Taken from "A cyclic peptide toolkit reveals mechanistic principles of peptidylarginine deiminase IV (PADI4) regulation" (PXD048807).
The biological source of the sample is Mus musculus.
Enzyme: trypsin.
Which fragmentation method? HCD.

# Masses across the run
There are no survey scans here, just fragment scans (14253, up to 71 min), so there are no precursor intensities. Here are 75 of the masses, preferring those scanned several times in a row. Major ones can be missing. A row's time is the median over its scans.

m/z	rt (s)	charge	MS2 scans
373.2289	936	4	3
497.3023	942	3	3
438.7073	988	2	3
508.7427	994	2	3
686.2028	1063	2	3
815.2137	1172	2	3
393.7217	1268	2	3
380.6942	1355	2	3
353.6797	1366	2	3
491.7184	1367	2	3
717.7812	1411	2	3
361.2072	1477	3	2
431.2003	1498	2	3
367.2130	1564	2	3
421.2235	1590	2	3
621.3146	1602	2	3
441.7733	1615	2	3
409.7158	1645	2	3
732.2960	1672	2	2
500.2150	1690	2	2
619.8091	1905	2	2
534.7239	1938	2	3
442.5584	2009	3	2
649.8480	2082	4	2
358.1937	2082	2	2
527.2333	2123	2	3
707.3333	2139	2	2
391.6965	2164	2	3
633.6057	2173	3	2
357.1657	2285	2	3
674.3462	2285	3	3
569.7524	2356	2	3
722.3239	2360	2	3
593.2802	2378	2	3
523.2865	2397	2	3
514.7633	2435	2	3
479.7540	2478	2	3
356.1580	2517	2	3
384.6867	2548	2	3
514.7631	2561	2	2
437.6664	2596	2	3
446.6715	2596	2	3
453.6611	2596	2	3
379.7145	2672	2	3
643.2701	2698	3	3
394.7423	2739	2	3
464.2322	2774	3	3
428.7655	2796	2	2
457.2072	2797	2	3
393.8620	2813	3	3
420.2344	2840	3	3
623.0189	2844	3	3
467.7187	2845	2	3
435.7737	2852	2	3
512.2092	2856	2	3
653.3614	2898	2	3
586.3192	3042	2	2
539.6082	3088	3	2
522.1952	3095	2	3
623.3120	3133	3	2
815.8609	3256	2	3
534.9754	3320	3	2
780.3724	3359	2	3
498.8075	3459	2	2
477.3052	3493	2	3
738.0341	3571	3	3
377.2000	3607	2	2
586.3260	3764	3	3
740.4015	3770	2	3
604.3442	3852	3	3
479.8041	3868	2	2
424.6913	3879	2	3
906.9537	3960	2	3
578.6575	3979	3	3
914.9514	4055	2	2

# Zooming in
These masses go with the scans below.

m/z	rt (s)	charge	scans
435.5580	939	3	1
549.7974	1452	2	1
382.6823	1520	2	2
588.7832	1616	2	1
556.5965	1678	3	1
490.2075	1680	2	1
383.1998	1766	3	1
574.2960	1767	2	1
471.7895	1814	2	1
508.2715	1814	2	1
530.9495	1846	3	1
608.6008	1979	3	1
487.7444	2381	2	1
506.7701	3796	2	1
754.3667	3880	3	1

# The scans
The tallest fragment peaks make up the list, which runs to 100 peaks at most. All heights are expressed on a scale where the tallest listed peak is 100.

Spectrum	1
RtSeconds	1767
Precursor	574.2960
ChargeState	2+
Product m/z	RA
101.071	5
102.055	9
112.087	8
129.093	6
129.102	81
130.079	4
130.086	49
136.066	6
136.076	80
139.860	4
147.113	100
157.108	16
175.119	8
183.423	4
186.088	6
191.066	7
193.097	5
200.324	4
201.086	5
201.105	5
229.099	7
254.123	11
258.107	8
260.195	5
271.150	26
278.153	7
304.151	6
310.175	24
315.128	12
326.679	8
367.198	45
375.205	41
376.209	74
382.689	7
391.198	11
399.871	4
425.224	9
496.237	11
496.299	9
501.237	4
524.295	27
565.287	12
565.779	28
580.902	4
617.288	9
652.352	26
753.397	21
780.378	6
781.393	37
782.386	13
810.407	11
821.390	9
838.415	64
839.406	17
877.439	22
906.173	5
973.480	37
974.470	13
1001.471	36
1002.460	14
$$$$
Proposed peptide: RNPGVQEGYK (firm)
Annotation: 101.071 imm Q; 102.055 imm E; 112.087 imm R-NH3; 129.102 y1-H2O; 130.086 y1-NH3; 136.076 imm Y; 147.113 y1; 254.123 b2-NH3; 258.107 int. QE; 271.150 b2; 310.175 y2; 315.128 int. QEG; 326.679 b6++; 367.198 y3; 382.689 b7-NH3++; 391.198 b7++; 425.224 b4; 496.237 y4; 496.299 a5; 501.237 b9++; 524.295 b5; 565.287 precursor-H2O++; 565.779 precursor-NH3++; 652.352 b6; 753.397 a7; 780.378 y7; 781.393 b7; 821.390 b8-NH3; 838.415 b8; 877.439 y8; 973.480 y9-H2O; 974.470 y9-NH3; 1001.471 b9

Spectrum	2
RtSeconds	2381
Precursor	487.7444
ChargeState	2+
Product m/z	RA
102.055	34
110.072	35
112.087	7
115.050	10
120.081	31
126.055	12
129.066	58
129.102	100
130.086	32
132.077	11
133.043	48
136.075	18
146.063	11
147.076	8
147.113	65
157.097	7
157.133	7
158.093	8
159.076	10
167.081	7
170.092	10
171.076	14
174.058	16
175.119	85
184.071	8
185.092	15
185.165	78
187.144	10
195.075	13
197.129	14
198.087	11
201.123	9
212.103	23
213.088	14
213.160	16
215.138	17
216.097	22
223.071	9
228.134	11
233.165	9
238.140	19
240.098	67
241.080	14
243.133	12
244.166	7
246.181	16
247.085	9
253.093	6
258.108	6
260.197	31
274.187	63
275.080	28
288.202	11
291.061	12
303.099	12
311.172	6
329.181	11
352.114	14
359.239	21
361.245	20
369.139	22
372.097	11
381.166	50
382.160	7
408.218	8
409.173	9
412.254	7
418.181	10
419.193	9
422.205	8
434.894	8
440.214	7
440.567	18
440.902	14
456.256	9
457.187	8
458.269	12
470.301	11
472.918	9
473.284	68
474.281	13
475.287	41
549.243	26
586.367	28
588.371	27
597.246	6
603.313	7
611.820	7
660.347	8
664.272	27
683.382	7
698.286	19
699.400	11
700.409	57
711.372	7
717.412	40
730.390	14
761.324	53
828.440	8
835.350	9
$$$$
Proposed peptide: GGC(+57.02)NINAIR (firm)
Annotation: 112.087 imm R-NH3; 115.050 b2; 133.043 imm C(cam); 158.093 y1-NH3; 175.119 y1; 247.085 a3; 275.080 b3; 288.202 y2; 359.239 y3; 372.097 b4-NH3; 422.205 y7-NH3++; 456.256 y4-NH3; 473.284 y4; 586.367 y5; 683.382 y6-NH3; 700.409 y6

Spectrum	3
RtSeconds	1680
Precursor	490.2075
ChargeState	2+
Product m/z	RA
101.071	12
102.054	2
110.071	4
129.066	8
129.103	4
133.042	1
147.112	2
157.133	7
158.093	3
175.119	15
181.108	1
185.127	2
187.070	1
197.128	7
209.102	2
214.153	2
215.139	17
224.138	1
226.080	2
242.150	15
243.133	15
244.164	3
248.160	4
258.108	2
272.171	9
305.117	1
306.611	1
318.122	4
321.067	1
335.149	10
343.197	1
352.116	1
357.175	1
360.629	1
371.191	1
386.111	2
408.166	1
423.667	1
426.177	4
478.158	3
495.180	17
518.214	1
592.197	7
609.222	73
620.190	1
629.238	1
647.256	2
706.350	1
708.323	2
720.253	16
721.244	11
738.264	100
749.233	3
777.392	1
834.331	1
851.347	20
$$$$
Proposed peptide: GAIENC(+57.02)C(+57.02)R (firm)
Annotation: 101.071 a2; 102.054 imm E; 129.066 b2; 133.042 imm C(cam); 157.133 int. AI-CO; 158.093 y1-NH3; 175.119 y1; 185.127 int. AI; 214.153 a3; 215.139 int. IE-CO; 224.138 b3-H2O; 242.150 b3; 243.133 int. IE; 305.117 y4++; 318.122 y2-NH3; 321.067 int. C(+57.02)C(+57.02); 335.149 y2; 343.197 a4; 357.175 int. IEN; 360.629 y5-H2O++; 371.191 b4; 426.177 y6++; 478.158 y3-NH3; 495.180 y3; 592.197 y4-NH3; 609.222 y4; 720.253 y5-H2O; 721.244 y5-NH3; 738.264 y5; 851.347 y6

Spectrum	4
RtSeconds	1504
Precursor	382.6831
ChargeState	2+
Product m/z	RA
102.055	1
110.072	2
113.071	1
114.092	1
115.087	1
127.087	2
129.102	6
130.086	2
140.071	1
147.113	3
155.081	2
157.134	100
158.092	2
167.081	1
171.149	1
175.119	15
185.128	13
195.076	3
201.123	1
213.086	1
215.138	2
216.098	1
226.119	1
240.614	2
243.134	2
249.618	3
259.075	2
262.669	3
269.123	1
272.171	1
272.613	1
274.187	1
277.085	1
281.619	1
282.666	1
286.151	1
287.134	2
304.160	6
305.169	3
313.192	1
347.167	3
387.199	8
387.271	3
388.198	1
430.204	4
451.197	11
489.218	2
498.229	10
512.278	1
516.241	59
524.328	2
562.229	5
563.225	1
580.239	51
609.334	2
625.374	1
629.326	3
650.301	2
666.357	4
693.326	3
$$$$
Proposed peptide: LASGEC(+57.02)K (tentative)
Annotation: 102.055 imm E; 129.102 y1-H2O; 130.086 y1-NH3; 147.113 y1; 157.134 a2; 185.128 b2; 216.098 int. ASG; 281.619 y5-H2O++; 562.229 y5-H2O; 580.239 y5

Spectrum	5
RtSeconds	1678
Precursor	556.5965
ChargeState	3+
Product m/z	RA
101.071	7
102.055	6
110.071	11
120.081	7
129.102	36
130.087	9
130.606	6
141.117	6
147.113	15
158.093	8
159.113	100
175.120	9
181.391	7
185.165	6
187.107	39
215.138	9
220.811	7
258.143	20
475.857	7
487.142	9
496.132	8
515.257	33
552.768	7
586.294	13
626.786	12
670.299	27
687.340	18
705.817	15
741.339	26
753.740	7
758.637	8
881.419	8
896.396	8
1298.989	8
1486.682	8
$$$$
Proposed peptide: SVAASGGQEGHTAPGEGR (firm)
Annotation: 101.071 imm Q; 102.055 imm E; 110.071 imm H; 158.093 y1-NH3; 159.113 a2; 175.120 y1; 187.107 b2; 258.143 b3; 515.257 y5; 586.294 y6; 626.786 y13++; 670.299 y14++; 687.340 y7; 705.817 y15++; 741.339 y16++; 881.419 y9

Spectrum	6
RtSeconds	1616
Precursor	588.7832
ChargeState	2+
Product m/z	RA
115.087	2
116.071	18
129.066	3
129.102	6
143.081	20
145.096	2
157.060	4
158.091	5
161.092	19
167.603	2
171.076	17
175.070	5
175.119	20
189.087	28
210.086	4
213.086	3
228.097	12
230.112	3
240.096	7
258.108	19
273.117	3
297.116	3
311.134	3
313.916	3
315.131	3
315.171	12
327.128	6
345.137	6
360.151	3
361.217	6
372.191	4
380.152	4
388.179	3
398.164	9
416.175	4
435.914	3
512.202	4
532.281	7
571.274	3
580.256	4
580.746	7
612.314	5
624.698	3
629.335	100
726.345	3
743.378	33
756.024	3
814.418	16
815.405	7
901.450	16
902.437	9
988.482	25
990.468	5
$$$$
Proposed peptide: STSSANPGNSVR (firm)
Annotation: 157.060 int. SS-H2O; 158.091 y1-NH3; 161.092 a2; 171.076 b2-H2O; 175.070 int. SS; 175.119 y1; 189.087 b2; 258.108 b3-H2O; 273.117 int. SAN; 315.171 y6++; 345.137 b4-H2O; 360.151 int. SSAN; 361.217 y3; 372.191 y7++; 416.175 b5-H2O; 532.281 y5; 612.314 y6-NH3; 629.335 y6; 726.345 y7-NH3; 743.378 y7; 814.418 y8; 901.450 y9; 988.482 y10

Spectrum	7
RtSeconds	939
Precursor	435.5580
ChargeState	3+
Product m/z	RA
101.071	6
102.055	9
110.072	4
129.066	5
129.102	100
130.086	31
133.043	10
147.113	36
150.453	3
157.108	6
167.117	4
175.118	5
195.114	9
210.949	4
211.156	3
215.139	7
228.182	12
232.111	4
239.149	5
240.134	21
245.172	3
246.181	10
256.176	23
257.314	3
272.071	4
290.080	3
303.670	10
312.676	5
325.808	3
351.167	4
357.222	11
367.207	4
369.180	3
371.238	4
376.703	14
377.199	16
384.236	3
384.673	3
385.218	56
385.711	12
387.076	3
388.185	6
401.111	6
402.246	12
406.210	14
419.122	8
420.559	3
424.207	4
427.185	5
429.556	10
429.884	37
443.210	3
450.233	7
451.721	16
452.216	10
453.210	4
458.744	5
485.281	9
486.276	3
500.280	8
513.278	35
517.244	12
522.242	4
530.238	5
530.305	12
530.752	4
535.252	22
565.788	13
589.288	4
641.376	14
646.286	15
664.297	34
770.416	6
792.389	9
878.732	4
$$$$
Proposed peptide: RVEQKEEC(+57.02)VK (firm)
Annotation: 101.071 imm Q; 102.055 imm E; 129.102 y1-H2O; 130.086 y1-NH3; 133.043 imm C(cam); 147.113 y1; 228.182 a2; 239.149 b2-NH3; 246.181 y2; 256.176 b2; 272.071 int. EC(+57.02)-H2O; 290.080 int. EC(+57.02); 312.676 b5-NH3++; 357.222 a3; 367.207 b3-H2O; 376.703 b6-H2O++; 377.199 b6-NH3++; 385.218 b3; 385.711 b6++; 388.185 y6-NH3++; 401.111 int. EEC(+57.02)-H2O; 406.210 y3; 419.122 int. EEC(+57.02); 429.556 precursor-H2O+++; 429.884 precursor-NH3+++; 450.233 b7++; 451.721 y7-H2O++; 452.216 y7-NH3++; 485.281 a4; 513.278 b4; 517.244 y4-H2O; 535.252 y4; 565.788 y9-H2O++; 641.376 b5; 646.286 y5-H2O; 664.297 y5; 770.416 b6; 792.389 y6

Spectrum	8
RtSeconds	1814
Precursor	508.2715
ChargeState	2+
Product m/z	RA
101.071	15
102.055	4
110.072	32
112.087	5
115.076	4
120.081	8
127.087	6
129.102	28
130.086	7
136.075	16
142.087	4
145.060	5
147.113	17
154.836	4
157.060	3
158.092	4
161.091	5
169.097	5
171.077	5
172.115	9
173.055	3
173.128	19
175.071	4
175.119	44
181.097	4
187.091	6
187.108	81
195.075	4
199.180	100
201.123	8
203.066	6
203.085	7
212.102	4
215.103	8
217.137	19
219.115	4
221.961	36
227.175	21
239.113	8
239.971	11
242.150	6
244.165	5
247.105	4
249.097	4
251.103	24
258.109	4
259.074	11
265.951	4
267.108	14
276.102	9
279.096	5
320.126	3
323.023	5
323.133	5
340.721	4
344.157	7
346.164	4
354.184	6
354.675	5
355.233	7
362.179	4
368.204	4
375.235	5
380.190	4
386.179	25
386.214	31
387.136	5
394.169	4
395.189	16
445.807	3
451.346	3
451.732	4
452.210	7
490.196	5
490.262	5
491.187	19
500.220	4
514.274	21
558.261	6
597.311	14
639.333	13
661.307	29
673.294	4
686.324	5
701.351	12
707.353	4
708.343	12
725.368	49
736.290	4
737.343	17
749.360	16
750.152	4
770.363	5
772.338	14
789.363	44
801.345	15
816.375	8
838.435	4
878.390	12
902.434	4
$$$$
Proposed peptide: LIQM(+15.99)QPNR (firm)
Annotation: 101.071 imm Q; 112.087 imm R-NH3; 158.092 y1-NH3; 175.119 y1; 199.180 a2; 227.175 b2; 355.233 b3; 368.204 y3-H2O; 386.214 y3; 395.189 y6++; 451.732 y7++; 514.274 y4; 597.311 y5-CH4SO; 661.307 y5; 725.368 y6-CH4SO; 772.338 y6-NH3; 789.363 y6

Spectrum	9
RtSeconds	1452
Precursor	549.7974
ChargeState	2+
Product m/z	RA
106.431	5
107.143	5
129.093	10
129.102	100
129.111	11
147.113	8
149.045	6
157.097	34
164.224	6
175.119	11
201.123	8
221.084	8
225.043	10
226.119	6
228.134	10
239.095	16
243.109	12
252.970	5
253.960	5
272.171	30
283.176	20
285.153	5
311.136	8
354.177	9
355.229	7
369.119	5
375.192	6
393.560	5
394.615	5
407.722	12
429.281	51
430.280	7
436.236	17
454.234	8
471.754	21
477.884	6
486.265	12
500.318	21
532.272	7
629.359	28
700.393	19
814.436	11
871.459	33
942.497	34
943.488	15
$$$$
Proposed peptide: GVAGNAEAPGKK (firm)
Annotation: 129.102 a2; 147.113 y1; 157.097 b2; 226.119 int. APG; 228.134 b3; 243.109 int. AGN; 283.176 int. PGK; 285.153 b4; 407.722 y8++; 429.281 y4; 436.236 y9++; 471.754 y10++; 500.318 y5; 629.359 y6; 700.393 y7; 814.436 y8; 871.459 y9; 942.497 y10

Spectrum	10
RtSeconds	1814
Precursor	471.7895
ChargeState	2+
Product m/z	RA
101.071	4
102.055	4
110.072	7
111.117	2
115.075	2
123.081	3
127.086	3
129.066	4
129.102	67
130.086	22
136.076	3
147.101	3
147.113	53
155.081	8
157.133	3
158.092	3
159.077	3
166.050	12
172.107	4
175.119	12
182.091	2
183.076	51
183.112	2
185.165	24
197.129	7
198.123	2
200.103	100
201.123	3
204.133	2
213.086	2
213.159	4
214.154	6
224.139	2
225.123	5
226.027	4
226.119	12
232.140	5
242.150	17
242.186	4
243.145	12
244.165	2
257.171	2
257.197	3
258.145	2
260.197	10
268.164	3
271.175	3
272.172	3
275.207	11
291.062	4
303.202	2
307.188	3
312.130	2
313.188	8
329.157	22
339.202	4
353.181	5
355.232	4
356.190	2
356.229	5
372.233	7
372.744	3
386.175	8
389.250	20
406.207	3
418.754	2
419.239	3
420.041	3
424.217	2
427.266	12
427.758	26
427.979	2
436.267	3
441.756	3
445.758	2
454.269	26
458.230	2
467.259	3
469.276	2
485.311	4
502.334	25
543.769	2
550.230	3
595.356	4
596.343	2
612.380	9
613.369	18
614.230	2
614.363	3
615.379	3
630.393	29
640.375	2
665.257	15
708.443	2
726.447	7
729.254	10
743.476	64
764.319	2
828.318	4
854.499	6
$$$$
Proposed peptide: AQIQLNKK (firm)
Annotation: 101.071 imm Q; 129.102 y1-H2O; 130.086 y1-NH3; 147.113 y1; 172.107 a2; 182.091 b2-H2O; 183.076 b2-NH3; 200.103 b2; 214.154 int. QI-CO; 242.150 int. QI; 243.145 int. NK; 257.197 y2-H2O; 275.207 y2; 307.188 y5-NH3++; 313.188 b3; 355.232 int. IQL; 356.190 int. QLN; 356.229 int. LNK; 389.250 y3; 424.217 b4-NH3; 427.758 y7-NH3++; 436.267 y7++; 469.276 int. IQLN; 485.311 y4-NH3; 502.334 y4; 613.369 y5-NH3; 630.393 y5; 726.447 y6-NH3; 743.476 y6

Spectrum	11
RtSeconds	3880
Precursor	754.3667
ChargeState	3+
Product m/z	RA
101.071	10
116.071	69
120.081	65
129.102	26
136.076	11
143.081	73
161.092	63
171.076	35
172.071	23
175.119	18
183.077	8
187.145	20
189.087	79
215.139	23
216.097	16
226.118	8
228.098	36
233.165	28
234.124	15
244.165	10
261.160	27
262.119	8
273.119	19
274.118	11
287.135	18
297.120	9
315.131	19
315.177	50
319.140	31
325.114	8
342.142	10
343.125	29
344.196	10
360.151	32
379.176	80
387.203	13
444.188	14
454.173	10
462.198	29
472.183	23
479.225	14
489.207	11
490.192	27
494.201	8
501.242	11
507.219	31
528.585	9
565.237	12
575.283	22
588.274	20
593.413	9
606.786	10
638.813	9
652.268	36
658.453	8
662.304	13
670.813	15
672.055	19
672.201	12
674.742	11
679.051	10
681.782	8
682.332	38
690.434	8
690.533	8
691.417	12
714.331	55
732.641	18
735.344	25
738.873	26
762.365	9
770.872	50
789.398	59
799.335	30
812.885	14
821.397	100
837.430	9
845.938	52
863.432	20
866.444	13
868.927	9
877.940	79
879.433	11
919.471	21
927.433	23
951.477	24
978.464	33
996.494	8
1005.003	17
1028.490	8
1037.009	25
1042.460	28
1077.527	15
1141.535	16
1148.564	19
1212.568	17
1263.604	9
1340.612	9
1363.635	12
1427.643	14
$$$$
Proposed peptide: STGNFLTLSQAVDKFSADGM(+15.99)R (firm)
Annotation: 101.071 imm Q; 120.081 imm F; 161.092 a2; 171.076 b2-H2O; 172.071 int. GN; 175.119 y1; 187.145 int. LT-CO; 189.087 b2; 215.139 int. LT; 216.097 int. SQ; 228.098 b3-H2O; 233.165 int. FL-CO; 234.124 int. NF-CO; 261.160 int. FL; 262.119 int. NF; 273.119 int. TGN; 274.118 y5-H2O++; 287.135 int. SQA; 315.177 y3-CH4SO; 319.140 int. GNF; 342.142 b4-H2O; 343.125 b4-NH3; 360.151 b4; 379.176 y3; 479.225 a5; 489.207 b5-H2O; 490.192 b5-NH3; 494.201 y4; 501.242 y5-CH4SO; 507.219 b5; 565.237 y5; 588.274 y6-CH4SO; 606.786 y11++; 638.813 y12-CH4SO++; 652.268 y6; 662.304 y12-NH3++; 670.813 y12++; 682.332 y13-CH4SO++; 714.331 y13++; 735.344 y7-CH4SO; 738.873 y14-CH4SO++; 762.365 y14-NH3++; 770.872 y14++; 789.398 y15-CH4SO++; 799.335 y7; 812.885 y15-NH3++; 821.397 y15++; 845.938 y16-CH4SO++; 863.432 y8-CH4SO; 868.927 y16-H2O++; 877.940 y16++; 919.471 y17-CH4SO++; 927.433 y8; 951.477 y17++; 978.464 y9-CH4SO; 1005.003 y19-CH4SO++; 1028.490 y19-NH3++; 1037.009 y19++; 1042.460 y9; 1077.527 y10-CH4SO; 1141.535 y10; 1148.564 y11-CH4SO; 1212.568 y11; 1340.612 y12; 1427.643 y13

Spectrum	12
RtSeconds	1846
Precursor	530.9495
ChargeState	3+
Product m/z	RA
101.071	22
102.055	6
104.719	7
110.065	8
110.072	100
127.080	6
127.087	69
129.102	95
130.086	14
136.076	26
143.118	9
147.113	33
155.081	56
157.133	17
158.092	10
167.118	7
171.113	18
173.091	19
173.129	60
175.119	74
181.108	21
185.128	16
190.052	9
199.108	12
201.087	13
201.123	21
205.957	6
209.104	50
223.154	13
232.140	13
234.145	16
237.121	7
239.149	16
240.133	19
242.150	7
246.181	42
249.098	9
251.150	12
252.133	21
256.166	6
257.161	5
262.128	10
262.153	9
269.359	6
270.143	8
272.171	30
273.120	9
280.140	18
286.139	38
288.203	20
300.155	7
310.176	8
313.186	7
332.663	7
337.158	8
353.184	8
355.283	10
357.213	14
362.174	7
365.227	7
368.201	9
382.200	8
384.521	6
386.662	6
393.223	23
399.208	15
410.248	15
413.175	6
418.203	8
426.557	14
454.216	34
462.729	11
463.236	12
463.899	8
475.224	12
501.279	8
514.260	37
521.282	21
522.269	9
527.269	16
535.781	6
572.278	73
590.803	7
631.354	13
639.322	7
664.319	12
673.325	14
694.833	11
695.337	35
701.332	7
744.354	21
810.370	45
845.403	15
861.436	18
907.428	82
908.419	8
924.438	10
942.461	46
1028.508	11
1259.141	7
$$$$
Proposed peptide: HAALQKPTATPGGAN(+0.98)R (firm)
Annotation: 101.071 imm Q; 110.072 imm H; 158.092 y1-NH3; 175.119 y1; 181.108 a2; 209.104 b2; 252.133 int. PTA-H2O; 256.166 int. AAL; 262.128 b3-H2O; 270.143 int. PTA; 273.120 y2-NH3; 280.140 b3; 313.186 int. ALQ; 365.227 a4; 393.223 b4; 418.203 y4; 462.729 y10-H2O++; 475.224 y5; 501.279 b10-H2O++; 521.282 b5; 527.269 y11-NH3++; 535.781 y11++; 572.278 y6; 590.803 y12-H2O++; 673.325 y7; 744.354 y8; 845.403 y9; 942.461 y10

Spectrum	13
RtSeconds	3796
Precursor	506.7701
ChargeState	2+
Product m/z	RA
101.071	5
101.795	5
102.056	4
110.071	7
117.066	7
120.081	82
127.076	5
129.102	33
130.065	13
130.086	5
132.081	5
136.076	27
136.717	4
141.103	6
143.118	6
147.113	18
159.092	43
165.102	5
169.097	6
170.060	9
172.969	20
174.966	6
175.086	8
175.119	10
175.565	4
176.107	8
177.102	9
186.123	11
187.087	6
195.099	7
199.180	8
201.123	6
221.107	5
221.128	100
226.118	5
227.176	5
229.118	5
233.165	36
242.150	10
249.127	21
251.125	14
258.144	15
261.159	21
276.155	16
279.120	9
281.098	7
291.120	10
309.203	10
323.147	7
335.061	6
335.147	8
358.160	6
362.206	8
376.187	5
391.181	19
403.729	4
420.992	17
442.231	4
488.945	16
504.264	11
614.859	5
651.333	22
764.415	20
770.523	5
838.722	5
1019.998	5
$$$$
Proposed peptide: TFLFIDEK (firm)
Annotation: 102.056 imm E; 120.081 imm F; 129.102 y1-H2O; 130.086 y1-NH3; 147.113 y1; 221.128 a2; 249.127 b2; 258.144 y2-H2O; 276.155 y2; 358.160 int. IDE; 362.206 b3; 376.187 int. FID; 391.181 y3; 504.264 y4; 651.333 y5; 764.415 y6

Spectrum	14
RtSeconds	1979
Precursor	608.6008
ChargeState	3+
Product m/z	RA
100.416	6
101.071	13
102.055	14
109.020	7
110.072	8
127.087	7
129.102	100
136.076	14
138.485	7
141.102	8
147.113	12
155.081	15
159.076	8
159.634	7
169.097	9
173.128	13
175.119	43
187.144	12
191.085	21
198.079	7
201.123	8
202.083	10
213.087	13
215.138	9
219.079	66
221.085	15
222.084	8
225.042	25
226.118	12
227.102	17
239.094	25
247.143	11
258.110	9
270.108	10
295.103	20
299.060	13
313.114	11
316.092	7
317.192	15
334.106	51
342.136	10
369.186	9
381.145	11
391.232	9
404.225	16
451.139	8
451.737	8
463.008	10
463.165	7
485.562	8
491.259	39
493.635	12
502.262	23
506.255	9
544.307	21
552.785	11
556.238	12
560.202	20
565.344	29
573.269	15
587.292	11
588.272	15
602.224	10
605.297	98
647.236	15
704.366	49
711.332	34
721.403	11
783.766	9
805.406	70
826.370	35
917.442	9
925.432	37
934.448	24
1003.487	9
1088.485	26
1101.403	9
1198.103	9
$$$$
Proposed peptide: M(+15.99)ADPESNQETVNSSAAR isolated at M+1 (firm)
Annotation: 101.071 imm Q; 102.055 imm E; 155.081 b2-CH4SO; 175.119 y1; 191.085 a2; 219.079 b2; 270.108 b3-CH4SO; 316.092 b3-H2O; 317.192 y3; 334.106 b3; 404.225 y4; 491.259 y5; 556.238 int. PESNQ; 560.202 b5; 587.292 y6-H2O; 588.272 y6-NH3; 605.297 y6; 647.236 b6; 704.366 y7; 805.406 y8; 917.442 y9-NH3; 934.448 y9; 1101.403 b10-H2O

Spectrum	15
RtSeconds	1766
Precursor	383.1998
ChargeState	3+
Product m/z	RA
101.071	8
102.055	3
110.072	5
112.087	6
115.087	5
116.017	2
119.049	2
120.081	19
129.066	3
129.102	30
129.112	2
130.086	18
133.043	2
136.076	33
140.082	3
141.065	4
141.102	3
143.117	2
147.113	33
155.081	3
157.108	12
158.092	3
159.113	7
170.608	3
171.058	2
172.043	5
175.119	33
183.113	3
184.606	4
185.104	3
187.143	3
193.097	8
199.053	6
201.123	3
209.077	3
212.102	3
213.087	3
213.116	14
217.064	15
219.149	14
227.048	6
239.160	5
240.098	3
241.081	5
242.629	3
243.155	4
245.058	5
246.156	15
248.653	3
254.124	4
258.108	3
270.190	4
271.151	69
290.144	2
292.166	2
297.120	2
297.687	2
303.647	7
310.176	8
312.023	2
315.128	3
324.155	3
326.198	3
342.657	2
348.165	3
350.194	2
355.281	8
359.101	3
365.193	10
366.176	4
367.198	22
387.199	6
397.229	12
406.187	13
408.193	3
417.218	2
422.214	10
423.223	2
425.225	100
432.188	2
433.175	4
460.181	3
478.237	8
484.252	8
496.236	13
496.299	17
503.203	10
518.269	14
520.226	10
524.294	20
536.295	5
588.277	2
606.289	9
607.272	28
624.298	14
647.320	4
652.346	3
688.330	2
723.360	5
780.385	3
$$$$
The same neutral mass as scan 1, at another charge and at about the same time. The peaks in common include that scan's b4, b5, b6, y1, y2, y3, y4 and y7.
Proposed peptide: RNPGVQEGYK (firm)
Annotation: 101.071 imm Q; 102.055 imm E; 112.087 imm R-NH3; 129.102 y1-H2O; 129.112 a1; 130.086 y1-NH3; 136.076 imm Y; 147.113 y1; 155.081 int. PG; 184.606 b3++; 212.102 int. NP; 213.116 b4++; 240.098 int. QE-H2O; 243.155 a2; 254.124 b2-NH3; 258.108 int. QE; 271.151 b2; 292.166 y2-H2O; 297.120 int. QEG-H2O; 303.647 y5-H2O++; 310.176 y2; 315.128 int. QEG; 350.194 b3-H2O; 367.198 y3; 397.229 a4; 425.225 b4; 496.236 y4; 496.299 a5; 524.294 b5; 606.289 y5-H2O; 607.272 y5-NH3; 624.298 y5; 652.346 b6; 723.360 y6; 780.385 y7

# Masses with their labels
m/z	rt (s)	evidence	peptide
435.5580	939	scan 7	RVEQKEEC(+57.02)VK
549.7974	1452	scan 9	GVAGNAEAPGKK
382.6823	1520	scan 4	LASGEC(+57.02)K (uncertain)
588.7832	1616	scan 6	STSSANPGNSVR
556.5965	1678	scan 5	SVAASGGQEGHTAPGEGR
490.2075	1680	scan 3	GAIENC(+57.02)C(+57.02)R
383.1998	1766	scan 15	RNPGVQEGYK
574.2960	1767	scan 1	RNPGVQEGYK
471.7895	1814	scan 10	AQIQLNKK
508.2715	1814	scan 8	LIQM(+15.99)QPNR
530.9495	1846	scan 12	HAALQKPTATPGGAN(+0.98)R
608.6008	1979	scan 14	M(+15.99)ADPESNQETVNSSAAR isolated at M+1
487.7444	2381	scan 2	GGC(+57.02)NINAIR
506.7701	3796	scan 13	TFLFIDEK
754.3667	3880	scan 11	STGNFLTLSQAVDKFSADGM(+15.99)R